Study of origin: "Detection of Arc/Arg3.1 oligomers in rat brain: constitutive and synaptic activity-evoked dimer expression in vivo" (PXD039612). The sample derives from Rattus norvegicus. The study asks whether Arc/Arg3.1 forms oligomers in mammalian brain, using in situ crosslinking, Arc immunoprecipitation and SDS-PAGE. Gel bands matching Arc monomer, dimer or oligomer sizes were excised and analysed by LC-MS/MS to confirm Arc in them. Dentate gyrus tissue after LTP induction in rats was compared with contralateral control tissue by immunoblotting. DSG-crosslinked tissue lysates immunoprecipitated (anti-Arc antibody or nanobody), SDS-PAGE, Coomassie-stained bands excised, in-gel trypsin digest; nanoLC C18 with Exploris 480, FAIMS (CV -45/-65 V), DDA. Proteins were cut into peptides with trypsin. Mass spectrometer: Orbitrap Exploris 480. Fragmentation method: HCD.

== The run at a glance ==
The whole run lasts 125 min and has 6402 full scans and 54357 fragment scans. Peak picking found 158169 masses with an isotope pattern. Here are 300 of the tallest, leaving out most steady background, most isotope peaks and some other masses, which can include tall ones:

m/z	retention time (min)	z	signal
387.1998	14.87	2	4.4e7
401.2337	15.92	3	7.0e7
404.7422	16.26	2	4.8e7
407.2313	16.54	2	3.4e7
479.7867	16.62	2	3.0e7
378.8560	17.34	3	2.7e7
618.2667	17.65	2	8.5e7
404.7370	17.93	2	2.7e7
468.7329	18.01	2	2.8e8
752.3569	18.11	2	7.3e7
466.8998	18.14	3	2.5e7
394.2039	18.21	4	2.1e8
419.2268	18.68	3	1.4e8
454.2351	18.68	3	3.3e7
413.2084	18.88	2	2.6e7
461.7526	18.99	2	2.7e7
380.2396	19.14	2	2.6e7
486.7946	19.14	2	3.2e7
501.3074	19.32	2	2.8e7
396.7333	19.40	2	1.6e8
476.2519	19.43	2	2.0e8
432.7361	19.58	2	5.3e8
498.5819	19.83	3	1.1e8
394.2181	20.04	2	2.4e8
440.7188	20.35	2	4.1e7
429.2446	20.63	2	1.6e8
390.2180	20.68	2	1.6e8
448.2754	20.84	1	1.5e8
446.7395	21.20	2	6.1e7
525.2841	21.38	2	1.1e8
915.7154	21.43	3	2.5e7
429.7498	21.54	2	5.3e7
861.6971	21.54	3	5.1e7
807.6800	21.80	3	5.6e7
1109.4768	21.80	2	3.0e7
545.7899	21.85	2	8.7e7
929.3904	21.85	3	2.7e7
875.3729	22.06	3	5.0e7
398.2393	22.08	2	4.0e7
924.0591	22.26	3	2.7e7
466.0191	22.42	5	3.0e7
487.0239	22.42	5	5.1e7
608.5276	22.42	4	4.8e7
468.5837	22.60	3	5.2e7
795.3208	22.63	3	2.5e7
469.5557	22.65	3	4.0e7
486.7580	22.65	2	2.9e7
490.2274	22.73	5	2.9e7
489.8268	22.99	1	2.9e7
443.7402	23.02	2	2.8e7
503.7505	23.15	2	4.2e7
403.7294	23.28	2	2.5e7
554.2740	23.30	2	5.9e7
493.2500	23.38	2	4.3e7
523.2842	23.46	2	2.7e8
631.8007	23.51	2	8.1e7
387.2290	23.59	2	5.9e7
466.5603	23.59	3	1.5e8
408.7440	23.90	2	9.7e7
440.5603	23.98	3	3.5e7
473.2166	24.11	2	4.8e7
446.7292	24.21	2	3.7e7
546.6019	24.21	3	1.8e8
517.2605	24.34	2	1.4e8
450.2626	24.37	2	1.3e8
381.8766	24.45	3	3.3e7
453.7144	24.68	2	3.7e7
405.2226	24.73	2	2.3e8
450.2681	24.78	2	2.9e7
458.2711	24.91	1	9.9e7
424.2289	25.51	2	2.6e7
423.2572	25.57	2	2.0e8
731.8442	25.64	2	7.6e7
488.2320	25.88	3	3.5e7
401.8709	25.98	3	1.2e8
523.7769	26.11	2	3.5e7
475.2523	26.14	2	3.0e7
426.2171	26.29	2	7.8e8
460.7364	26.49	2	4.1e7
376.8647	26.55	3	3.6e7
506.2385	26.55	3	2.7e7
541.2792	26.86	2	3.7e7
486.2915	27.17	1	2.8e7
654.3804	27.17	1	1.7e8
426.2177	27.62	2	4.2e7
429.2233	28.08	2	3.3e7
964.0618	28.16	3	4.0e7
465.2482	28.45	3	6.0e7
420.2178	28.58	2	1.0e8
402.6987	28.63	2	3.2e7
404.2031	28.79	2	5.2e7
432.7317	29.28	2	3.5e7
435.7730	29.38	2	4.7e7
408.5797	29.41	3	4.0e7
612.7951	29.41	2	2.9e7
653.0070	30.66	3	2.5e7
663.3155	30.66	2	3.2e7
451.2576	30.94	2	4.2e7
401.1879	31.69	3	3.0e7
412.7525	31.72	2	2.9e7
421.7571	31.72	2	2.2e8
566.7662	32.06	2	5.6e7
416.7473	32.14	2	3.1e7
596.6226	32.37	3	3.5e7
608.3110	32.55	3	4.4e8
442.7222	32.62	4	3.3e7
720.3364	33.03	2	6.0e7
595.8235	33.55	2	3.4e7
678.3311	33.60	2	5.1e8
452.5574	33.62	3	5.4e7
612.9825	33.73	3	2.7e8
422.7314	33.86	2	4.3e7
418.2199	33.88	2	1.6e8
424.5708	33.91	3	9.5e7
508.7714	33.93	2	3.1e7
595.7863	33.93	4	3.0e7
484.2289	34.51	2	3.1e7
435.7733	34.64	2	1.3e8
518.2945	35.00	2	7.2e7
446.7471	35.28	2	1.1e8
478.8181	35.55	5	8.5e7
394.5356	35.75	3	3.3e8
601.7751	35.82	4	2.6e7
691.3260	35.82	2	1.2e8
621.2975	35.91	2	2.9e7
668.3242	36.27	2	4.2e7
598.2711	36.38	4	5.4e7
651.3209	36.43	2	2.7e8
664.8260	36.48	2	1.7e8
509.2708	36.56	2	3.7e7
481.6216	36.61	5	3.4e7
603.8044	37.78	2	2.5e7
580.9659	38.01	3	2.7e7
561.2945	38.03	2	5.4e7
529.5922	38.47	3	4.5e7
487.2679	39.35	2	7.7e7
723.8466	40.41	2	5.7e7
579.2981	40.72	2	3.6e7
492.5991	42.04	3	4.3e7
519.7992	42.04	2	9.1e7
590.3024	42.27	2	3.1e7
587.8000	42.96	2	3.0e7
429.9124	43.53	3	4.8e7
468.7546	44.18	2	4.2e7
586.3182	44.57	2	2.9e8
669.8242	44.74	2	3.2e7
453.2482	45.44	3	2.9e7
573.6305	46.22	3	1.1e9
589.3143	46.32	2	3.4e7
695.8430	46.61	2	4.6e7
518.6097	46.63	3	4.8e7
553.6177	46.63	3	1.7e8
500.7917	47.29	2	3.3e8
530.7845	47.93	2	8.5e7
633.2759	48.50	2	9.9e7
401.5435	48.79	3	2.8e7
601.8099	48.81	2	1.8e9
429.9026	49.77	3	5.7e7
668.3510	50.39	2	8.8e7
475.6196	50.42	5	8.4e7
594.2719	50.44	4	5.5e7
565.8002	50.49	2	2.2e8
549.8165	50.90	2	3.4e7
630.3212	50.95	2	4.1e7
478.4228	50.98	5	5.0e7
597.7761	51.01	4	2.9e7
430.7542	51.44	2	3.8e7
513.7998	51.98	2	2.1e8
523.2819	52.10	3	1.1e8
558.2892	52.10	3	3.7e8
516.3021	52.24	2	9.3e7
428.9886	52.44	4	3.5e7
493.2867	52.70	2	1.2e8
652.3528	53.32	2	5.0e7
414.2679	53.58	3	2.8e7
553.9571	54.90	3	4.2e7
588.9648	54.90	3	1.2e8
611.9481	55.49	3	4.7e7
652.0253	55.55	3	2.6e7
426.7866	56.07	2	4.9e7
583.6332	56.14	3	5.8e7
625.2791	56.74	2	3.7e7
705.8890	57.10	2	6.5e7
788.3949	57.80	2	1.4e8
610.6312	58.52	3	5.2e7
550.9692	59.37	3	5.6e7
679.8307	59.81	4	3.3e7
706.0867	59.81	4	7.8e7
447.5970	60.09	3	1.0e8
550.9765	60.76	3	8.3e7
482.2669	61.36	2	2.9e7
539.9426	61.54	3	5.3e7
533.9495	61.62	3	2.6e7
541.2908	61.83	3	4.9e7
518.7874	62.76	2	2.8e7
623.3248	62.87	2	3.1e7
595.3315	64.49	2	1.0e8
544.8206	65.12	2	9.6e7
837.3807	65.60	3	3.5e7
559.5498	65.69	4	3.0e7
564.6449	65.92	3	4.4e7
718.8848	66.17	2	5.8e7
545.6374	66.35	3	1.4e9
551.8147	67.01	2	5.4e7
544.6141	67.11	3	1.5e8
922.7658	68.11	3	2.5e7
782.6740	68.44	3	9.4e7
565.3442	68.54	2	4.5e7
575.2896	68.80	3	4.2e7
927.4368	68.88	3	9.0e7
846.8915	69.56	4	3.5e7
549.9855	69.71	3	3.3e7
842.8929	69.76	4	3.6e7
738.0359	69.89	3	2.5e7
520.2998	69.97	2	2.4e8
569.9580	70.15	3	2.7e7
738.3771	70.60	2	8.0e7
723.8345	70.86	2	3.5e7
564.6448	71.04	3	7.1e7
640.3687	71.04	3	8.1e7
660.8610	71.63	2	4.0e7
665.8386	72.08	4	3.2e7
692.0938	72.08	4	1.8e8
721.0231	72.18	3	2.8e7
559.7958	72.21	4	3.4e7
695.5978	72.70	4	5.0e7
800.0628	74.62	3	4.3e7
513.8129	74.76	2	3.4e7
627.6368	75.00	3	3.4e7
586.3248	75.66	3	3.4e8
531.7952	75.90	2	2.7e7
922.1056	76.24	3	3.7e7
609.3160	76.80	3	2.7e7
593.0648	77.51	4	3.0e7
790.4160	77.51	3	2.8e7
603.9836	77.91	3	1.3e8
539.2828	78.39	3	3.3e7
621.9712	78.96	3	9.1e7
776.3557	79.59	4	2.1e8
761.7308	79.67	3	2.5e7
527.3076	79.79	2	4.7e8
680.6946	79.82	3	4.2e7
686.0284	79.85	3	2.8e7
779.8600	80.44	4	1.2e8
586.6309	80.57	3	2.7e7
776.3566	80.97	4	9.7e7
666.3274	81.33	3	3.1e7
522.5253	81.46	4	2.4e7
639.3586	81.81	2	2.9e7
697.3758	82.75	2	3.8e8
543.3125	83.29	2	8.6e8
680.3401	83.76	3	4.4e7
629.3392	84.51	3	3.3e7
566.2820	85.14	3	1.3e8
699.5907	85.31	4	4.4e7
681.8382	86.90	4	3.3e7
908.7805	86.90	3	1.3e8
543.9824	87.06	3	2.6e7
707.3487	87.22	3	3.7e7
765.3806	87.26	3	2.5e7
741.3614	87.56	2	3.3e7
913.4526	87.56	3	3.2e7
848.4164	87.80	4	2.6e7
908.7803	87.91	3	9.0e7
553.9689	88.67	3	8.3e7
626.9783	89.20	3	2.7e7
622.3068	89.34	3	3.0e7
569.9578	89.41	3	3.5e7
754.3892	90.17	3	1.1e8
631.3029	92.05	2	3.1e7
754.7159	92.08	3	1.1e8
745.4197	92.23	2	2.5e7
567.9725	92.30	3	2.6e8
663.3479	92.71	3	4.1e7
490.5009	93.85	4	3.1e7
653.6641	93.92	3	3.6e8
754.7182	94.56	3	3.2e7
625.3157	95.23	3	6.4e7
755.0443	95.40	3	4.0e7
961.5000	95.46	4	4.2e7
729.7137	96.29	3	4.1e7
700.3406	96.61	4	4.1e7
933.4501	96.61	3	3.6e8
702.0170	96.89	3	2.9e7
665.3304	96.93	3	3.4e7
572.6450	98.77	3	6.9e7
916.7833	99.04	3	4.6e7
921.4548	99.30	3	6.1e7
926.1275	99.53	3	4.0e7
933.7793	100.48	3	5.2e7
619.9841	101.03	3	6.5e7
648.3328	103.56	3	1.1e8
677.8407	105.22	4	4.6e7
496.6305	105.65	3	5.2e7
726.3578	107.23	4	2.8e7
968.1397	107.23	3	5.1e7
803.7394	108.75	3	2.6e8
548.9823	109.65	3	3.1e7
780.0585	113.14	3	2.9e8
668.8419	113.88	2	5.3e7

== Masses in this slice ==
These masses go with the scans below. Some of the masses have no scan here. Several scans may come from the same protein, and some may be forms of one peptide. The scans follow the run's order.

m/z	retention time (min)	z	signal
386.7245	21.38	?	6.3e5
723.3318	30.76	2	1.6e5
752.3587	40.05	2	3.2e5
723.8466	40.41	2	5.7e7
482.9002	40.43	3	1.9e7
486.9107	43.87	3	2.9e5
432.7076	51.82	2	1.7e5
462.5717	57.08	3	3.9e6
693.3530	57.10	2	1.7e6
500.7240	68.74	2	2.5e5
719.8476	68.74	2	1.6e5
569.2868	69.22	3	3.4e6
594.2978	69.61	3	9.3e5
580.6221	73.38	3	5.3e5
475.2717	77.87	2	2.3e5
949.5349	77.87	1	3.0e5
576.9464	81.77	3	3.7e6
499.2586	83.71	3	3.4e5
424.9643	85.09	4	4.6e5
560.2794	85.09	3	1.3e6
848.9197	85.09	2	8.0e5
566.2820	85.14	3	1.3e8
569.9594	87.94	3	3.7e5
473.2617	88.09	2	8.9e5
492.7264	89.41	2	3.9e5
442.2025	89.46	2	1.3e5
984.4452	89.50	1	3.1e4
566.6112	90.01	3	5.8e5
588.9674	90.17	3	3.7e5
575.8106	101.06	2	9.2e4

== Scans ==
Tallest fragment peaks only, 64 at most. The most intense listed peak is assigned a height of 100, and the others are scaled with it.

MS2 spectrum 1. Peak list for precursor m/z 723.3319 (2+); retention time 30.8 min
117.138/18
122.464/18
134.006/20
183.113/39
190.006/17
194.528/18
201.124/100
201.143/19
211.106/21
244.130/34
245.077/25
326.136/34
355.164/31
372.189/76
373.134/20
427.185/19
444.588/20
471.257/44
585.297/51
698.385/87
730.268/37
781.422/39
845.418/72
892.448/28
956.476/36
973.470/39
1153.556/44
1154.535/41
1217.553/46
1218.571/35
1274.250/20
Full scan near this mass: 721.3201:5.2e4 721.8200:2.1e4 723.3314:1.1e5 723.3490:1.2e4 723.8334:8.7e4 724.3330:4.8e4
Peak assignments:
244.13,y2
372.19,y3
471.26,y4
585.30,y5
698.39,y6
845.42,y7
973.47,y8
1217.55,y10
355.16,y3-NH3
781.42,y7-CH4SO
1153.56,y10-CH4SO
211.11,b2-H2O
326.14,b3-H2O
730.27,b6-H2O
201.12,a2
245.08,DE internal
373.13,DEQ internal
Best candidate: EVDEQM[+15.9949]LNVQN[-17.0265]K (0.55); or EVDEQM[+15.9949]LNVQ[-17.0265]NK (0.20)

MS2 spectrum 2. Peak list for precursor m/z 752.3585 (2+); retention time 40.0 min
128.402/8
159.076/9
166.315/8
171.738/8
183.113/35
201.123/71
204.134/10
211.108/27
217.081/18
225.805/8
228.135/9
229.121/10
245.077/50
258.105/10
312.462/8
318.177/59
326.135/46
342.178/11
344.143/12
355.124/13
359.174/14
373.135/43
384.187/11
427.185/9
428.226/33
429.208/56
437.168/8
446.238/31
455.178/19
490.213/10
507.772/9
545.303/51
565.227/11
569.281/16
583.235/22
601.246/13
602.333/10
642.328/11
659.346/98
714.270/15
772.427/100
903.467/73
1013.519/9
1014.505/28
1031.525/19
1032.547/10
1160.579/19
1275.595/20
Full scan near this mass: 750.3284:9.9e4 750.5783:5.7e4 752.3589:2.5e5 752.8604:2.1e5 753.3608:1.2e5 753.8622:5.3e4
Peak assignments: no assignments
Best candidate: not identified

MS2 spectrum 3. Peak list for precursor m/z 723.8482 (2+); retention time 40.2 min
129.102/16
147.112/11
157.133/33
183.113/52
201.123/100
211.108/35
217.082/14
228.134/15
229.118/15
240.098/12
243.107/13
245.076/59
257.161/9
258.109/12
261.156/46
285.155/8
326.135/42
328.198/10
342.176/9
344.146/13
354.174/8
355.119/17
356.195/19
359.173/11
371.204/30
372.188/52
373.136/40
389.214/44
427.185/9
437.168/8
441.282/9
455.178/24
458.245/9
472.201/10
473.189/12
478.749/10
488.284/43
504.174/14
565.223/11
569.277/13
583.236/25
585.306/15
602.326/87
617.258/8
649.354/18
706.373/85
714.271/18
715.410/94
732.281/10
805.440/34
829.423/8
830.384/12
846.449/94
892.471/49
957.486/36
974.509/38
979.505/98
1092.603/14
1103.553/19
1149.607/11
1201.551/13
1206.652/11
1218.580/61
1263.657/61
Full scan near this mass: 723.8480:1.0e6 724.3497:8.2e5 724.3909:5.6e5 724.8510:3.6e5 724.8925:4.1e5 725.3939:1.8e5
Peak assignments:
147.11,y1
261.16,y2
389.21,y3
488.28,y4
602.33,y5
715.41,y6
846.45,y7
974.51,y8
1103.55,y9
1218.58,y10
229.12,b2
344.15,b3
473.19,b4
732.28,b6
129.10,y1-H2O
371.20,y3-H2O
372.19,y3-NH3
829.42,y7-NH3
957.49,y8-NH3
1201.55,y10-NH3
211.11,b2-H2O
326.14,b3-H2O
455.18,b4-H2O
583.24,b5-H2O
714.27,b6-H2O
201.12,a2
217.08,DE-CO internal
228.13,LN internal
240.10,EQ-H2O internal
243.11,QN internal
245.08,DE internal
258.11,EQ internal
342.18,NVQ internal
359.17,MLN internal
373.14,DEQ internal
458.25,MLNV internal
472.20,VDEQ internal
504.17,DEQM internal
Best candidate: EVDEQMLNVQNK (0.99)
Further peaks fit a co-eluting peptide: AIGGGLSSVGGGSSTIK/2 at m/z 724.39, with b5 356.20, y7 649.35, y8 706.37, y9 805.44, y10 892.47, y11 979.51, y13 1149.61, y15 1263.66

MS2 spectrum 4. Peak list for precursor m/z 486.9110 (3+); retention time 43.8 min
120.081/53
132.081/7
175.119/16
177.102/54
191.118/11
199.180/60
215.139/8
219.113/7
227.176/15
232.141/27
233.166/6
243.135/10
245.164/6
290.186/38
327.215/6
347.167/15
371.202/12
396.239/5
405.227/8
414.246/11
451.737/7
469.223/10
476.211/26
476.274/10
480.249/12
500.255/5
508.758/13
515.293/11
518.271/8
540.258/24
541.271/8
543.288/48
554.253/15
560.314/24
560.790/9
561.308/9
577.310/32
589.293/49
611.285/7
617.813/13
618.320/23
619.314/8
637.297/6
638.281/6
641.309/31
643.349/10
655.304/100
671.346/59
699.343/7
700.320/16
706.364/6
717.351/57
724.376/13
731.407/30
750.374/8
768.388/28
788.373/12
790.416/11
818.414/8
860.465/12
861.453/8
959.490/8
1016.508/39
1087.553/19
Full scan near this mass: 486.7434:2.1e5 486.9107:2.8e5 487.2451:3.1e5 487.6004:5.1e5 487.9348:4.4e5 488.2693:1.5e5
Peak assignments:
175.12,y1
469.22,y3
540.26,y4
641.31,y5
788.37,y6
327.22,b2
414.25,b3
543.29,b4
671.35,b5
818.41,b6
405.23,y3-CH4SO
577.31,y5-CH4SO
724.38,y6-CH4SO
396.24,b3-H2O
515.29,a4
643.35,a5
790.42,a6
120.08,immonium F
Best candidate: [+57.0215]-RISEQFTAM[+15.9949]FR (0.70)

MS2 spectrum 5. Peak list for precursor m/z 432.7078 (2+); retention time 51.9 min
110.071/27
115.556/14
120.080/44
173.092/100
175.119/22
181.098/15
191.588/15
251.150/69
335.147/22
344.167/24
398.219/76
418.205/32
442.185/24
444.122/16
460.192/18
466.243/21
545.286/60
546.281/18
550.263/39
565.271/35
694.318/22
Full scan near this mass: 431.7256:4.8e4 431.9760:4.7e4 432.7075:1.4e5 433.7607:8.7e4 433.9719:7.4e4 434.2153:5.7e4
Peak assignments:
173.09,y2
251.15,b2
398.22,b3
545.29,b4
550.26,y5-CH4SO
110.07,immonium H
120.08,immonium F
Best candidate: LHFFM[+15.9949]PG (0.95)

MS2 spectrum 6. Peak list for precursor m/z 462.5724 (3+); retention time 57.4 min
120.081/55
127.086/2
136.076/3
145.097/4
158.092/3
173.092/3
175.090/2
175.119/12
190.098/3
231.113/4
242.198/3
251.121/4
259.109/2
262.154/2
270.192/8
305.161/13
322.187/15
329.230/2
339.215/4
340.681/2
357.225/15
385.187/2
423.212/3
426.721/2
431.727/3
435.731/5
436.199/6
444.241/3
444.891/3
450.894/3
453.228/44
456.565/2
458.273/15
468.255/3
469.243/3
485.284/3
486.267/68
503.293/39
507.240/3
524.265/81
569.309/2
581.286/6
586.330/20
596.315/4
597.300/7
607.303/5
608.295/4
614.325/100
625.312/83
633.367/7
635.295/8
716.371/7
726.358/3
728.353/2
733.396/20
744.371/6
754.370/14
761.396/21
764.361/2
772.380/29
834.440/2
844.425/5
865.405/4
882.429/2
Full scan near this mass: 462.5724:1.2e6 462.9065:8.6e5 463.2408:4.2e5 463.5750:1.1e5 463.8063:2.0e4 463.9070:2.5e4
Peak assignments:
175.12,y1
322.19,y2
453.23,y3
524.27,y4
625.31,y5
772.38,y6
270.19,b2
357.23,b3
486.27,b4
614.33,b5
761.40,b6
431.73,b7++
158.09,y1-NH3
305.16,y2-NH3
436.20,y3-NH3
507.24,y4-NH3
607.30,y5-H2O
754.37,y6-H2O
882.43,y7-H2O
127.09,b2-NH3++
339.22,b3-H2O
468.26,b4-H2O
469.24,b4-NH3
596.32,b5-H2O
597.30,b5-NH3
744.37,b6-NH3
844.43,b7-H2O
423.21,b7-NH3++
242.20,a2
329.23,a3
458.27,a4
586.33,a5
733.40,a6
456.57,precursor-H2O+++
145.10,TA-CO internal
173.09,TA internal
120.08,immonium F
Best candidate: RISEQFTAMFR (0.99)

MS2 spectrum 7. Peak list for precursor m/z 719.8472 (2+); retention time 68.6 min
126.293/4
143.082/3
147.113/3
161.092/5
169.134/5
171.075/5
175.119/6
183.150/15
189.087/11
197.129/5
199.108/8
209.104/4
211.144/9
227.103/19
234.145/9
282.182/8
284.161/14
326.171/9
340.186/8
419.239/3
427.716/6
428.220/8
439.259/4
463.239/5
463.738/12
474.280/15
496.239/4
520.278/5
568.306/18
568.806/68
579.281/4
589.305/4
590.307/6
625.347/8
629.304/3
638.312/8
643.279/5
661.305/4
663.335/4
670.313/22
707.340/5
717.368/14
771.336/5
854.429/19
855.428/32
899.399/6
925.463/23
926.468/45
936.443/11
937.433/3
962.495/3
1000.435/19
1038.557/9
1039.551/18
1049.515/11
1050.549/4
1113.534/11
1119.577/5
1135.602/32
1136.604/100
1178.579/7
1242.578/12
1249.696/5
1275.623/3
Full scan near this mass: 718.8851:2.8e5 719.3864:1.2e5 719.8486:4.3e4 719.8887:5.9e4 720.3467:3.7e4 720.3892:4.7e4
Peak assignments:
147.11,y1
234.15,y2
496.24,y4
643.28,y5
771.34,y6
899.40,y7
1000.44,y8
1113.53,y9
1242.58,y10
670.31,y11++
197.13,b2
326.17,b3
439.26,b4
579.28,y5-CH4SO
707.34,y6-CH4SO
936.44,y8-CH4SO
1275.62,y11-CH4SO
638.31,y11-CH4SO++
661.31,y11-H2O++
925.46,b8-H2O
169.13,a2
Best candidate: VPELTQQM[+15.9949]FDSK (0.99)

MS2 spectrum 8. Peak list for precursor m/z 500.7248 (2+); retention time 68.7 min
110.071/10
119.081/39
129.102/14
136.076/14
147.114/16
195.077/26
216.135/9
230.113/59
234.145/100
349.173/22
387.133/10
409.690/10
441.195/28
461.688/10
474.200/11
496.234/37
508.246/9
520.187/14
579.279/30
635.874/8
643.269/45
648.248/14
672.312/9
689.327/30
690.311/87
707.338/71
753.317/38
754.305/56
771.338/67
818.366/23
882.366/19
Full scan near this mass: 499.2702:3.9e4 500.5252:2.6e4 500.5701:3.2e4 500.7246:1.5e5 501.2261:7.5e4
Relative to scan 7, this peptide measures about 438.24 Da lighter. The two peak together, so the shorter may have broken off the longer in the ion source. The peaks in common include that scan's y1, y2, y4, y5 and y6.
Peak assignments:
147.11,y1
234.15,y2
349.17,y3
496.23,y4
643.27,y5
771.34,y6
230.11,b2
129.10,y1-H2O
216.14,y2-H2O
579.28,y5-CH4SO
707.34,y6-CH4SO
753.32,y6-H2O
754.31,y6-NH3
882.37,y7-NH3
441.20,y7-H2O++
Best candidate: TQQM[+15.9949]FDSK (0.99)

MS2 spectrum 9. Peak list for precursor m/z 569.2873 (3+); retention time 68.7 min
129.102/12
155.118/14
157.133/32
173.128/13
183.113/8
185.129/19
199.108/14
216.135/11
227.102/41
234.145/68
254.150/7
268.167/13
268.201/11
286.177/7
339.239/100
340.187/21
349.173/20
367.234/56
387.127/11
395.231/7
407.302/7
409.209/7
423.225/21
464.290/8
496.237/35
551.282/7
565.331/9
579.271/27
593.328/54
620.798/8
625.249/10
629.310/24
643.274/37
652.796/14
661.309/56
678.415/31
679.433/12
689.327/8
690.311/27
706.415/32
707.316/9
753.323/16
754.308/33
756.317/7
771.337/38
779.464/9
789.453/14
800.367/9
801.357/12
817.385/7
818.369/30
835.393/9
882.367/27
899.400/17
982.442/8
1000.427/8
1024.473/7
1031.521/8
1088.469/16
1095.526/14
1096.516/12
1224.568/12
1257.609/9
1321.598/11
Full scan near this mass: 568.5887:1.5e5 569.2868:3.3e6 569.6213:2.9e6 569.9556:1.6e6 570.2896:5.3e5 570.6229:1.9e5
Peak assignments:
234.15,y2
349.17,y3
496.24,y4
643.27,y5
771.34,y6
899.40,y7
1000.43,y8
1224.57,y10
1321.60,y11
661.31,y11++
185.13,b2
286.18,b3
593.33,b6
706.42,b7
129.10,y1-H2O
216.14,y2-H2O
753.32,y6-H2O
754.31,y6-NH3
835.39,y7-CH4SO
882.37,y7-NH3
982.44,y8-H2O
1095.53,y9-H2O
1096.52,y9-NH3
1257.61,y11-CH4SO
629.31,y11-CH4SO++
652.80,y11-NH3++
268.17,b3-H2O
367.23,b4-H2O
464.29,b5-H2O
789.45,b8-H2O
157.13,a2
678.42,a7
409.21,TVPE[-18.0106] internal
423.23,PE[-18.0106]LT internal
551.28,PE[-18.0106]LTQ internal
Best candidate: ALTVPE[-18.0106]LTQQM[+15.9949]FDSK (0.50); or ALTVPELT[-18.0106]QQM[+15.9949]FDSK (0.35)

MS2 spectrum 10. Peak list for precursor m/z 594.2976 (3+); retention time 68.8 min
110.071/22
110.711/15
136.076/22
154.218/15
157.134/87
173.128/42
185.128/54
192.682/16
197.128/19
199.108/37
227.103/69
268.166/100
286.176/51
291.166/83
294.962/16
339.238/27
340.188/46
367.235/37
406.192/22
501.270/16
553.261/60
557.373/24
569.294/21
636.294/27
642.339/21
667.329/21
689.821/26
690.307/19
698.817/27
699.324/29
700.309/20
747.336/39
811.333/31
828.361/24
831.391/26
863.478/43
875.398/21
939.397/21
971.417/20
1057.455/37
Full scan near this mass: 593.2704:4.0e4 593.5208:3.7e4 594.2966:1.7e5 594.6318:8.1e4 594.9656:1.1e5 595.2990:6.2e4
Peak assignments:
291.17,y2
406.19,y3
553.26,y4
828.36,y6
1057.46,y8
698.82,y11++
185.13,b2
286.18,b3
636.29,y5-CH4SO
811.33,y6-NH3
689.82,y11-H2O++
690.31,y11-NH3++
268.17,b3-H2O
367.24,b4-H2O
157.13,a2
197.13,VP internal
199.11,PE-CO internal
227.10,PE internal
340.19,PEL internal
569.29,PELTQ internal
699.32,y11++ 13C
Best candidate: ALTVPELTQQM[+15.9949]FDSK[+57.0215] (0.70)

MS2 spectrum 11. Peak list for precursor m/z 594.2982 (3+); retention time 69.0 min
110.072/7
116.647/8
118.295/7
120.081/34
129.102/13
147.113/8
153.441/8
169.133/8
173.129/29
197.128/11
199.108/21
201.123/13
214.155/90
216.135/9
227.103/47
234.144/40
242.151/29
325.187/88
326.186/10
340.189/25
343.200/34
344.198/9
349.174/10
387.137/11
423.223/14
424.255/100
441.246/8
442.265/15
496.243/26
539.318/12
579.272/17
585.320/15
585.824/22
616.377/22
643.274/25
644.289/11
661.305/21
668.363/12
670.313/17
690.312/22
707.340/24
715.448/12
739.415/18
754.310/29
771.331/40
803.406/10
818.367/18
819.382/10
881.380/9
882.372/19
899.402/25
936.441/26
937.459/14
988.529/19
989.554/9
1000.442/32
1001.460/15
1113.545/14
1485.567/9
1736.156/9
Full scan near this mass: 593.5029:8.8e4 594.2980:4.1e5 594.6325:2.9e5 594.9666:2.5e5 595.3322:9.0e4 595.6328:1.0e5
Against scan 7, the neutral mass is about 342.19 Da heavier. Recurring here: scan 7's y2, y4, y5, y6, y7, y8, y9 and y11++. Moved by the same mass: scan 7's b2 to 539.32 (b5 here), b3 to 668.36 (b6 here).
Peak assignments:
147.11,y1
234.14,y2
349.17,y3
496.24,y4
643.27,y5
771.33,y6
899.40,y7
1000.44,y8
1113.55,y9
670.31,y11++
242.15,b2
343.20,b3
442.27,b4
539.32,b5
668.36,b6
129.10,y1-H2O
216.14,y2-H2O
707.34,y6-CH4SO
754.31,y6-NH3
881.38,y7-H2O
882.37,y7-NH3
936.44,y8-CH4SO
661.31,y11-H2O++
325.19,b3-H2O
424.26,b4-H2O
214.16,a2
169.13,VP-CO internal
173.13,TV-CO internal
197.13,VP internal
199.11,PE-CO internal
201.12,TV internal
227.10,PE internal
340.19,PEL internal
120.08,immonium F
Best candidate: [+57.0215]-ALTVPELTQQM[+15.9949]FDSK (0.75)

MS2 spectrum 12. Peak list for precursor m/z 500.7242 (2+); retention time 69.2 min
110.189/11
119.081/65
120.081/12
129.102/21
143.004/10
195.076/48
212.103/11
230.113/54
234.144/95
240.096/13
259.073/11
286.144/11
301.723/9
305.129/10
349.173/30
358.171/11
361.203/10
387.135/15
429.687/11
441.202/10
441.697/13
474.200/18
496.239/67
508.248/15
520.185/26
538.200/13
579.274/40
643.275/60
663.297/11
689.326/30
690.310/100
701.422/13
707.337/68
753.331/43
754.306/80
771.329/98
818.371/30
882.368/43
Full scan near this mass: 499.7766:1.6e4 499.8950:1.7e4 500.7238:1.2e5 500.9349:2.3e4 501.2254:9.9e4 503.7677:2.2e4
The same precursor as scan 8. The peaks in common include scan 8's b2, y2, y3, y4, y5 and y6.
Peak assignments:
234.14,y2
349.17,y3
496.24,y4
643.28,y5
771.33,y6
230.11,b2
358.17,b3
129.10,y1-H2O
579.27,y5-CH4SO
707.34,y6-CH4SO
754.31,y6-NH3
882.37,y7-NH3
212.10,b2-H2O
120.08,immonium F
Best candidate: TQQM[+15.9949]FDSK (0.99)

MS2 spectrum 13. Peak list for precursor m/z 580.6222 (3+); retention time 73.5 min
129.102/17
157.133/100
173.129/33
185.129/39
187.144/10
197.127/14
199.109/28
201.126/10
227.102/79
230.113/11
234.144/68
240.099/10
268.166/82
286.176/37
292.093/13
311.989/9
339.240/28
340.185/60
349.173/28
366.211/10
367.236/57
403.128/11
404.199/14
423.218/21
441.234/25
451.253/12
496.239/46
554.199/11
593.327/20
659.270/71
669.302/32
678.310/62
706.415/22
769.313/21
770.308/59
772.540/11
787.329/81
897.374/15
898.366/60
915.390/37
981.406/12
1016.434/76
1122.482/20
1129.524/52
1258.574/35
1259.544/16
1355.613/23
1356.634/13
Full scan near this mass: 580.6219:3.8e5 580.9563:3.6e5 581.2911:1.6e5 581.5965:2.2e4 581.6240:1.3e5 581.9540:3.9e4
Relative to scan 8, this peptide measures about 739.41 Da heavier. Shared peaks include scan 8's y2, y3 and y4.
Peak assignments:
234.14,y2
349.17,y3
496.24,y4
659.27,y5
787.33,y6
915.39,y7
1016.43,y8
1129.52,y9
1258.57,y10
1355.61,y11
678.31,y11++
185.13,b2
286.18,b3
129.10,y1-H2O
769.31,y6-H2O
770.31,y6-NH3
897.37,y7-H2O
898.37,y7-NH3
669.30,y11-H2O++
268.17,b3-H2O
367.24,b4-H2O
593.33,b6-H2O
706.42,b7-H2O
157.13,a2
197.13,VP internal
199.11,PE-CO internal
227.10,PE internal
230.11,TQ internal
340.19,PEL internal
441.23,PELT internal
Best candidate: ALTVPELTQQM[+31.9898]FDSK (0.90)

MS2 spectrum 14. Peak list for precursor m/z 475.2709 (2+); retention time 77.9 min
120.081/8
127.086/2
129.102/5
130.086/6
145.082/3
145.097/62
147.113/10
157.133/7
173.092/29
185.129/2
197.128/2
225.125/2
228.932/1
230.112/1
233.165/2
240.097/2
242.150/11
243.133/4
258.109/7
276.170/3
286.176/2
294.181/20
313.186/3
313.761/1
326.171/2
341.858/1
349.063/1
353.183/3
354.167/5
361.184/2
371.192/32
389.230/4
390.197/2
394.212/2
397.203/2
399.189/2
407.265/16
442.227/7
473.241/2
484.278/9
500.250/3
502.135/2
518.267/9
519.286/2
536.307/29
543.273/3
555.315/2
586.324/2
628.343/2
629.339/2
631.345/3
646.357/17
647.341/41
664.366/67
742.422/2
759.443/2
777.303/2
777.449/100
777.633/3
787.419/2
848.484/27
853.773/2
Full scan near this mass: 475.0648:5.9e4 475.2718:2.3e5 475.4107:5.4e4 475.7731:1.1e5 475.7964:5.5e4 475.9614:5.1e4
Peak assignments:
147.11,y1
294.18,y2
407.27,y3
536.31,y4
664.37,y5
777.45,y6
389.23,y6++
848.48,y7
173.09,b2
286.18,b3
543.27,b5
129.10,y1-H2O
130.09,y1-NH3
276.17,y2-H2O
519.29,y4-NH3
646.36,y5-H2O
647.34,y5-NH3
759.44,y6-H2O
145.10,a2
157.13,AI-CO internal
185.13,AI internal
225.13,EL-H2O internal
230.11,QE-CO internal
240.10,QE-H2O internal
242.15,IQ internal
243.13,EL internal
258.11,QE internal
313.19,AIQ internal
353.18,IQE-H2O internal
371.19,IQE internal
442.23,AIQE internal
484.28,IQEL internal
120.08,immonium F
Best candidate: TAIQELFK (0.99)

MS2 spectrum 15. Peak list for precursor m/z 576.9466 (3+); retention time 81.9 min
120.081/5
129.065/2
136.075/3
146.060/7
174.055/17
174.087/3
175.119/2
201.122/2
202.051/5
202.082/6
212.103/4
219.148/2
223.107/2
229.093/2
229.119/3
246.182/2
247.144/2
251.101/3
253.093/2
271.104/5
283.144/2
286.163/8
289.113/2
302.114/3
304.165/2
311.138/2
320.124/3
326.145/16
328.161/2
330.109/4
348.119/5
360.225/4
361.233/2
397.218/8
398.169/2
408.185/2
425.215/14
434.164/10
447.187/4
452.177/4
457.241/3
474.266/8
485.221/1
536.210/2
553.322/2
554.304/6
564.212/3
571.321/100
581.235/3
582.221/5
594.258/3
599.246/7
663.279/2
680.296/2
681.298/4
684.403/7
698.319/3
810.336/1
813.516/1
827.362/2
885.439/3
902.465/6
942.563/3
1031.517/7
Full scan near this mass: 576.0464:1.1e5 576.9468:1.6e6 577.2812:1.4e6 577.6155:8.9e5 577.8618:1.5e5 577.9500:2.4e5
Peak assignments:
246.18,y2
360.23,y3
474.27,y4
571.32,y5
286.16,y5++
684.40,y6
902.47,y7
1031.52,y8
202.08,b2
289.11,b3
452.18,b4
599.25,b5
698.32,b6
827.36,b7
457.24,y4-NH3
885.44,y7-NH3
271.10,b3-H2O
434.16,b4-H2O
581.24,b5-H2O
582.22,b5-NH3
680.30,b6-H2O
810.34,b7-NH3
174.09,a2
201.12,VE-CO internal
212.10,PN internal
219.15,FV-CO internal
223.11,SY-CO internal
229.09,NN internal
229.12,VE internal
247.14,FV internal
251.10,SY internal
283.14,YF-CO internal
311.14,YF internal
320.12,EW[+31.9898]-CO internal
326.15,PNN internal
328.16,NNV internal
330.11,EW[+31.9898]-H2O internal
348.12,EW[+31.9898] internal
398.17,SYF internal
425.22,PNNV internal
447.19,VEW[+31.9898] internal
594.26,FVEW[+31.9898] internal
120.08,immonium F
136.08,immonium Y
Best candidate: NSSYFVEW[+31.9898]IPNNVK (0.90)

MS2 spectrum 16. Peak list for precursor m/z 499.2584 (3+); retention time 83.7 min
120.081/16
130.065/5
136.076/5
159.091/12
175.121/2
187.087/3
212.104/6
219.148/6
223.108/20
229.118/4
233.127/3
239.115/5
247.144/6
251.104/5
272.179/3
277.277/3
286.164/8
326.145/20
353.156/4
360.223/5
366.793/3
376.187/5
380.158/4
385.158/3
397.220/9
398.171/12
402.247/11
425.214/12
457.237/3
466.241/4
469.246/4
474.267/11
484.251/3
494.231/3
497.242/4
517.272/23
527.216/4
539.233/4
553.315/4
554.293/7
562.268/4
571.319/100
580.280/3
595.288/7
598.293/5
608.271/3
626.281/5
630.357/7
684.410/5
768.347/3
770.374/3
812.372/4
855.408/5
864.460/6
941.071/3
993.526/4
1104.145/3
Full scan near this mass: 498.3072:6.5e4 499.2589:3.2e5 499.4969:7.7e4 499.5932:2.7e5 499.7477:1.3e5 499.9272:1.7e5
Compared with scan 15, the neutral mass is about 233.06 Da lighter. The peaks in common include scan 15's y3, y4, y5, y5++ and y6.
Peak assignments:
360.22,y3
474.27,y4
571.32,y5
286.16,y5++
684.41,y6
251.10,b2
398.17,b3
497.24,b4
626.28,b5
812.37,b6
457.24,y4-NH3
554.29,y5-NH3
380.16,b3-H2O
608.27,b5-H2O
223.11,a2
469.25,a4
212.10,PN internal
219.15,FV-CO internal
229.12,VE internal
247.14,FV internal
326.15,PNN internal
376.19,FVE internal
425.21,PNNV internal
562.27,FVEW internal
120.08,immonium F
136.08,immonium Y
159.09,immonium W
Best candidate: SYFVEWIPNNVK (0.99)

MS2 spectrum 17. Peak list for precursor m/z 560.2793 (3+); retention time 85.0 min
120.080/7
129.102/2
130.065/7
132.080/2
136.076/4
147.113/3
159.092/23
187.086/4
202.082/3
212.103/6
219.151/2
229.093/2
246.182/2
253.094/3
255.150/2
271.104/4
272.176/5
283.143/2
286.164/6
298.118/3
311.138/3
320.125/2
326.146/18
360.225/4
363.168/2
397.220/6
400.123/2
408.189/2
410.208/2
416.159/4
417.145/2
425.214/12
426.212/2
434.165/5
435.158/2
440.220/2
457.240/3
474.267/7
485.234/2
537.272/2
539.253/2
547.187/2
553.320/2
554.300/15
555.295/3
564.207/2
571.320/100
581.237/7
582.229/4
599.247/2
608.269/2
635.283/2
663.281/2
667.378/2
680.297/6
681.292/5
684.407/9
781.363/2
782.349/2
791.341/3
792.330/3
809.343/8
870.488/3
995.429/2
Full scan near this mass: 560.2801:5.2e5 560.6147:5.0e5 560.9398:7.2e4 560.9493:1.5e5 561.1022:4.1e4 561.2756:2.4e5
Compared with scan 15, this peptide measures about 50.00 Da lighter. The peaks in common include that scan's b2, y2, y3, y4, y5, y5++ and y6.
Peak assignments:
147.11,y1
246.18,y2
360.23,y3
474.27,y4
571.32,y5
286.16,y5++
684.41,y6
870.49,y7
202.08,b2
271.10,b3
434.17,b4
581.24,b5
680.30,b6
809.34,b7
995.43,b8
129.10,y1-H2O
457.24,y4-NH3
554.30,y5-NH3
667.38,y6-NH3
253.09,b3-H2O
416.16,b4-H2O
417.15,b4-NH3
564.21,b5-NH3
663.28,b6-NH3
791.34,b7-H2O
792.33,b7-NH3
212.10,PN internal
229.09,NN internal
283.14,YF-CO internal
311.14,YF internal
320.13,SS[-18.0106]Y internal
326.15,PNN internal
410.21,YFV internal
425.21,PNNV internal
539.25,YFVE internal
120.08,immonium F
136.08,immonium Y
159.09,immonium W
Best candidate: NSS[-18.0106]YFVEWIPNNVK (0.85); or NS[-18.0106]SYFVEWIPNNVK (0.05)

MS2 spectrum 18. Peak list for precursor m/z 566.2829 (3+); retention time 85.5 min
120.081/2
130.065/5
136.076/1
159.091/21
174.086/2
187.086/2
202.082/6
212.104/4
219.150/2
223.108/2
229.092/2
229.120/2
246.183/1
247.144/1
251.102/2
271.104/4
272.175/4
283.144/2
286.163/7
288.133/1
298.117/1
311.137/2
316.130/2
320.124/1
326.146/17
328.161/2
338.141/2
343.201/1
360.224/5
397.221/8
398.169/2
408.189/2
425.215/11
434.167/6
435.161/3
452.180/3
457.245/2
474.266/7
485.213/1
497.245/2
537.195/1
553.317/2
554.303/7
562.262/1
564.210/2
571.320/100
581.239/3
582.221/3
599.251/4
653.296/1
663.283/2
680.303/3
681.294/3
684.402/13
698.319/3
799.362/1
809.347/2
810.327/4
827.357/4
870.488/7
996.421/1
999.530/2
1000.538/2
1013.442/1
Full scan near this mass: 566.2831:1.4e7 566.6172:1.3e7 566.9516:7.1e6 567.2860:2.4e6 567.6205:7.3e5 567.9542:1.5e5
Relative to scan 17, the neutral mass is about 18.01 Da heavier. The peaks in common include scan 17's b2, y2, y3, y4, y5, y5++, y6 and y7. Shifted by that mass: that scan's b4 to 452.18, b5 to 599.25, b6 to 698.32, b7 to 827.36, b8 to 1013.44.
Peak assignments:
246.18,y2
360.22,y3
474.27,y4
571.32,y5
286.16,y5++
684.40,y6
870.49,y7
999.53,y8
202.08,b2
452.18,b4
599.25,b5
698.32,b6
827.36,b7
1013.44,b8
343.20,y3-NH3
457.25,y4-NH3
229.12,y4-NH3++
554.30,y5-NH3
271.10,b3-H2O
434.17,b4-H2O
581.24,b5-H2O
582.22,b5-NH3
680.30,b6-H2O
681.29,b6-NH3
809.35,b7-H2O
810.33,b7-NH3
996.42,b8-NH3
174.09,a2
799.36,a7
212.10,PN internal
219.15,FV-CO internal
223.11,SY-CO internal
229.09,NN internal
247.14,FV internal
251.10,SY internal
288.13,EW-CO internal
298.12,EW-H2O internal
316.13,EW internal
326.15,PNN internal
328.16,NNV internal
398.17,SYF internal
425.22,PNNV internal
120.08,immonium F
136.08,immonium Y
159.09,immonium W
1000.54,y8 13C
Best candidate: NSSYFVEWIPNNVK (0.99)

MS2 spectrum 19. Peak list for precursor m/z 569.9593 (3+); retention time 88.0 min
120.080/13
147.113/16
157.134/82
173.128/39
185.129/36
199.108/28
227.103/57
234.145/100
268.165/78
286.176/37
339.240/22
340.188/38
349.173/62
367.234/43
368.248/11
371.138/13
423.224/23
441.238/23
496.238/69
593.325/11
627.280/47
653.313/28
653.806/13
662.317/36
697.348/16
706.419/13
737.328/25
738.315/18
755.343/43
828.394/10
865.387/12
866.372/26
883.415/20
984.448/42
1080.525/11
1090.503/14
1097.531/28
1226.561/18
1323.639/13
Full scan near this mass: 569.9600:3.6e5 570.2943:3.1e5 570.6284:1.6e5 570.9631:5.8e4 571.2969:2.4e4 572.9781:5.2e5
Against scan 13, this peptide measures about 31.99 Da lighter. The peaks in common include that scan's b2, b3, y2, y3 and y4. Moved by the same mass: scan 13's y5 to 627.28, y6 to 755.34, y8 to 984.45, y9 to 1097.53, y10 to 1226.56.
Peak assignments:
147.11,y1
234.15,y2
349.17,y3
496.24,y4
627.28,y5
755.34,y6
984.45,y8
1097.53,y9
1226.56,y10
1323.64,y11
662.32,y11++
185.13,b2
286.18,b3
737.33,y6-H2O
738.32,y6-NH3
865.39,y7-H2O
866.37,y7-NH3
653.31,y11-H2O++
653.81,y11-NH3++
268.17,b3-H2O
367.23,b4-H2O
593.33,b6-H2O
706.42,b7-H2O
157.13,a2
199.11,PE-CO internal
227.10,PE internal
340.19,PEL internal
441.24,PELT internal
697.35,PELTQQ internal
120.08,immonium F
Best candidate: ALTVPELTQQMFDSK (0.99)

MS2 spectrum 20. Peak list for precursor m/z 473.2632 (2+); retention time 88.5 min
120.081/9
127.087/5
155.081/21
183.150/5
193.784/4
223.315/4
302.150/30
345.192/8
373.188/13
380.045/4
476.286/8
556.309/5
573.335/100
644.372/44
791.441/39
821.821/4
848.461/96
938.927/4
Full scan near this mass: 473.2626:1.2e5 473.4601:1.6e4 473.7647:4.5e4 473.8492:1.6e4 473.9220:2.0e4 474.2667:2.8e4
Peak assignments:
476.29,y4
573.34,y5
644.37,y6
791.44,y7
848.46,y8
155.08,b2
302.15,b3
373.19,b4
345.19,y3-H2O
556.31,y5-NH3
127.09,a2
120.08,immonium F
Best candidate: PGFAPLTSR (0.99)

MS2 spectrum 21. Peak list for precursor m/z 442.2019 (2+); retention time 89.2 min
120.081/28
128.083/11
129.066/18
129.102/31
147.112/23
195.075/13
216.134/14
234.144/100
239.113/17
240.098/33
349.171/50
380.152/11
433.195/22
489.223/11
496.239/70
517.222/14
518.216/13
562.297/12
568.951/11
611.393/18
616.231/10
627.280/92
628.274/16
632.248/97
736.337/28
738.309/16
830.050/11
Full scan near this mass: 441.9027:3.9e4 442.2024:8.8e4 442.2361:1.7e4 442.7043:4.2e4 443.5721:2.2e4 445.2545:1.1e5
Against scan 19, this peptide measures about 824.47 Da lighter. Shared peaks include that scan's y1, y2, y3, y4 and y5.
Peak assignments:
147.11,y1
234.14,y2
349.17,y3
496.24,y4
627.28,y5
129.10,y1-H2O
216.13,y2-H2O
738.31,y6-NH3
239.11,b2-H2O
240.10,b2-NH3
517.22,b4-H2O
632.25,b5-H2O
433.20,precursor-H2O++
120.08,immonium F
Best candidate: QQMFDSK (0.99)

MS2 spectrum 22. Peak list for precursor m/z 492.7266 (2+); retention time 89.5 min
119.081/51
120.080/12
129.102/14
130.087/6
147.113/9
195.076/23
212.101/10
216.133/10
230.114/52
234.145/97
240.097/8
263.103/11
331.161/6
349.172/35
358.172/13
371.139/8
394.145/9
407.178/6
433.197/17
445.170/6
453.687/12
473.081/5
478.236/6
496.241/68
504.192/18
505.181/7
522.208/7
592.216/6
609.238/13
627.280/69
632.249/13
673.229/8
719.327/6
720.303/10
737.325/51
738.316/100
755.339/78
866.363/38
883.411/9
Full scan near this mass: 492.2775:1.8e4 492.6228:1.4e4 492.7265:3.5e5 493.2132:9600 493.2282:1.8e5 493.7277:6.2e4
Compared with scan 12, the neutral mass is about 16.00 Da lighter. Shared peaks include scan 12's b2, b3, y2, y3 and y4. Moved by the same mass: that scan's y5 to 627.28, y6 to 755.34.
Peak assignments:
147.11,y1
234.15,y2
349.17,y3
496.24,y4
627.28,y5
755.34,y6
230.11,b2
358.17,b3
129.10,y1-H2O
130.09,y1-NH3
216.13,y2-H2O
331.16,y3-H2O
737.33,y6-H2O
738.32,y6-NH3
866.36,y7-NH3
433.20,y7-H2O++
212.10,b2-H2O
263.10,FD internal
394.15,MFD internal
407.18,QMF internal
120.08,immonium F
Best candidate: TQQMFDSK (0.99)

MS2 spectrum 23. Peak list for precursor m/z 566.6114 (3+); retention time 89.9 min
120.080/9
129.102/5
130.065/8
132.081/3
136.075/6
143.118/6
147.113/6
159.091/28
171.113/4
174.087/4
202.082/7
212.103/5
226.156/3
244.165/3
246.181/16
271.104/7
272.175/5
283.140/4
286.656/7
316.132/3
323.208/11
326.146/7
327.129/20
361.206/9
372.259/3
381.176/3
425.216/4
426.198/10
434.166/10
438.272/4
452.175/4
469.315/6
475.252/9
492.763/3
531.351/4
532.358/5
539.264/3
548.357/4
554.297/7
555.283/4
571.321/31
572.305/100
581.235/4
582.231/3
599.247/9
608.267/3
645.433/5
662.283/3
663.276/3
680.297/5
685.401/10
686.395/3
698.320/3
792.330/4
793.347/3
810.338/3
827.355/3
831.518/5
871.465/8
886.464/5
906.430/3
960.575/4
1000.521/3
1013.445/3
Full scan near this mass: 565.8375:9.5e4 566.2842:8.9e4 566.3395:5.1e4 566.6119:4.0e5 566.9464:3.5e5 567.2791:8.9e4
Against scan 18, this peptide measures about 0.99 Da heavier. Recurring here: scan 18's b2, b4, b5, b6, b7, b8 and y2. Moved by the same mass, divided by the ion's charge: scan 18's y3 to 361.21, y4 to 475.25, y5 to 572.31, y5++ to 286.66, y6 to 685.40.
Peak assignments:
147.11,y1
246.18,y2
361.21,y3
475.25,y4
572.31,y5
286.66,y5++
685.40,y6
871.47,y7
1000.52,y8
202.08,b2
452.18,b4
599.25,b5
698.32,b6
827.36,b7
1013.45,b8
129.10,y1-H2O
555.28,y5-NH3
271.10,b3-H2O
434.17,b4-H2O
581.24,b5-H2O
680.30,b6-H2O
810.34,b7-NH3
174.09,a2
212.10,PN internal
316.13,EW internal
327.13,PNN[+0.9840] internal
426.20,PNN[+0.9840]V internal
120.08,immonium F
136.08,immonium Y
159.09,immonium W
Best candidate: NSSYFVEWIPNN[+0.9840]VK (0.95)

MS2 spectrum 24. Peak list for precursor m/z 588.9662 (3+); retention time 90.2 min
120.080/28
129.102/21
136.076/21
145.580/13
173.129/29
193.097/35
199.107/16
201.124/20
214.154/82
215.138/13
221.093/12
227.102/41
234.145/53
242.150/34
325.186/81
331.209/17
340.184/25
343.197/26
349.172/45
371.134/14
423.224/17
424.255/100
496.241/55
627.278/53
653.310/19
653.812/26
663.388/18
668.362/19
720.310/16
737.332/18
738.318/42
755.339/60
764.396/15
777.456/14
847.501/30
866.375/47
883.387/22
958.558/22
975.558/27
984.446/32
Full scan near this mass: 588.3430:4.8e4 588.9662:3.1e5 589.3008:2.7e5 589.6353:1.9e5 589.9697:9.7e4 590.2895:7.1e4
Against scan 19, the neutral mass is about 57.02 Da heavier. The peaks in common include scan 19's y2, y3, y4, y5, y6 and y8. Shifted by that mass: that scan's b2 to 242.15, b3 to 343.20.
Peak assignments:
234.15,y2
349.17,y3
496.24,y4
627.28,y5
755.34,y6
984.45,y8
242.15,b2
343.20,b3
668.36,b6
129.10,y1-H2O
737.33,y6-H2O
738.32,y6-NH3
866.38,y7-NH3
653.31,y11-H2O++
325.19,b3-H2O
424.26,b4-H2O
214.15,a2
173.13,TV-CO internal
199.11,PE-CO internal
201.12,TV internal
215.14,LT internal
227.10,PE internal
340.18,PEL internal
120.08,immonium F
653.81,y11-H2O++ 13C
Best candidate: [+57.0215]-ALTVPELTQQMFDSK (0.75)

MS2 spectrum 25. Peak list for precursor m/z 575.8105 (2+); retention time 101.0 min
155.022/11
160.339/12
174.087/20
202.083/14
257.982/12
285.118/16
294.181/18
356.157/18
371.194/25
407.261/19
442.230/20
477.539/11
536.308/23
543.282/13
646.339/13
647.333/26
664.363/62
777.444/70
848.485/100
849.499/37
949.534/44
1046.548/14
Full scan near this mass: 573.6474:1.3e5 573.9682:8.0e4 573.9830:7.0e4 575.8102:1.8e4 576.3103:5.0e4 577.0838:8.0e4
Compared with scan 14, the neutral mass is about 201.08 Da heavier. The peaks in common include that scan's y2, y3, y4, y5, y6 and y7.
Peak assignments:
294.18,y2
407.26,y3
536.31,y4
664.36,y5
777.44,y6
848.49,y7
949.53,y8
202.08,b2
647.33,y5-NH3
285.12,b3-H2O
356.16,b4-H2O
174.09,a2
371.19,IQE internal
442.23,AIQE internal
Best candidate: NSTAIQELFK (0.99)

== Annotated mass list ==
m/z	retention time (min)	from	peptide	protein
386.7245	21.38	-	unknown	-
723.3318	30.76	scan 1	EVDEQM[+15.9949]LNVQN[-17.0265]K (uncertain)	Tubb2a (or a close relative), if the peptide is right
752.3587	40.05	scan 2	unknown	-
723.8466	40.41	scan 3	EVDEQMLNVQNK	Tubb2a (or a close relative)
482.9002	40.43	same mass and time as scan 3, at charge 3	EVDEQMLNVQNK	Tubb2a (or a close relative)
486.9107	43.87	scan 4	[+57.0215]-RISEQFTAM[+15.9949]FR (uncertain)	Tubb2a (or a close relative), if the peptide is right
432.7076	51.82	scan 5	LHFFM[+15.9949]PG	Tubb2a (or a close relative)
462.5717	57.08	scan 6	RISEQFTAMFR	Tubb2a (or a close relative)
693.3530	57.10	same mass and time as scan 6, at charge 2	RISEQFTAMFR	Tubb2a (or a close relative)
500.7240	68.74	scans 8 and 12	TQQM[+15.9949]FDSK	Tubb2a (or a close relative)
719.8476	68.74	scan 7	VPELTQQM[+15.9949]FDSK	Tubb2a (or a close relative)
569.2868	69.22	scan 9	ALTVPE[-18.0106]LTQQM[+15.9949]FDSK (site uncertain)	Tubb2a (or a close relative)
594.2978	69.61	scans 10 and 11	[+57.0215]-ALTVPELTQQM[+15.9949]FDSK (uncertain)	Tubb2a (or a close relative), if the peptide is right
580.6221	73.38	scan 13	ALTVPELTQQM[+31.9898]FDSK	Tubb2a (or a close relative)
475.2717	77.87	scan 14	TAIQELFK	Tubb2a (or a close relative)
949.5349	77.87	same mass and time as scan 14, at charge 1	TAIQELFK	Tubb2a (or a close relative)
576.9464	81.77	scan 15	NSSYFVEW[+31.9898]IPNNVK	Tubb2a (or a close relative)
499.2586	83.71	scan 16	SYFVEWIPNNVK	Tubb2a (or a close relative)
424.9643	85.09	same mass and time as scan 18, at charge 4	NSSYFVEWIPNNVK	Tubb2a (or a close relative)
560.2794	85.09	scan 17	NSS[-18.0106]YFVEWIPNNVK (site uncertain)	Tubb2a (or a close relative)
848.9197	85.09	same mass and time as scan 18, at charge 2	NSSYFVEWIPNNVK	Tubb2a (or a close relative)
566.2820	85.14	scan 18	NSSYFVEWIPNNVK	Tubb2a (or a close relative)
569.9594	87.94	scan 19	ALTVPELTQQMFDSK	Tubb2a (or a close relative)
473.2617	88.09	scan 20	PGFAPLTSR	Tubb2a (or a close relative)
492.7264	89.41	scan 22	TQQMFDSK	Tubb2a (or a close relative)
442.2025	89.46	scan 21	QQMFDSK	Tubb2a (or a close relative)
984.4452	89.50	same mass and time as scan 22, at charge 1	TQQMFDSK	Tubb2a (or a close relative)
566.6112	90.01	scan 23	NSSYFVEWIPNN[+0.9840]VK	Tubb2a (or a close relative)
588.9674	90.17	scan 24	[+57.0215]-ALTVPELTQQMFDSK (uncertain)	Tubb2a (or a close relative), if the peptide is right
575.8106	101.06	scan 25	NSTAIQELFK	Tubb2a (or a close relative)

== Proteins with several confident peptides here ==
- Scans 3, 5, 6, 7, 8, 9, 12, 13, 14, 15, 16, 17, 18, 19, 20, 21, 22, 23 and 25: 12 peptides of Tubulin beta-2A chain (Tubb2a, P85108). These scans cover residues 263-276, 283-297, 325-350 and 370-390 of its 445 residues. Each could also come from a close relative. Scans 1, 4, 10, 11 and 24 may belong here too.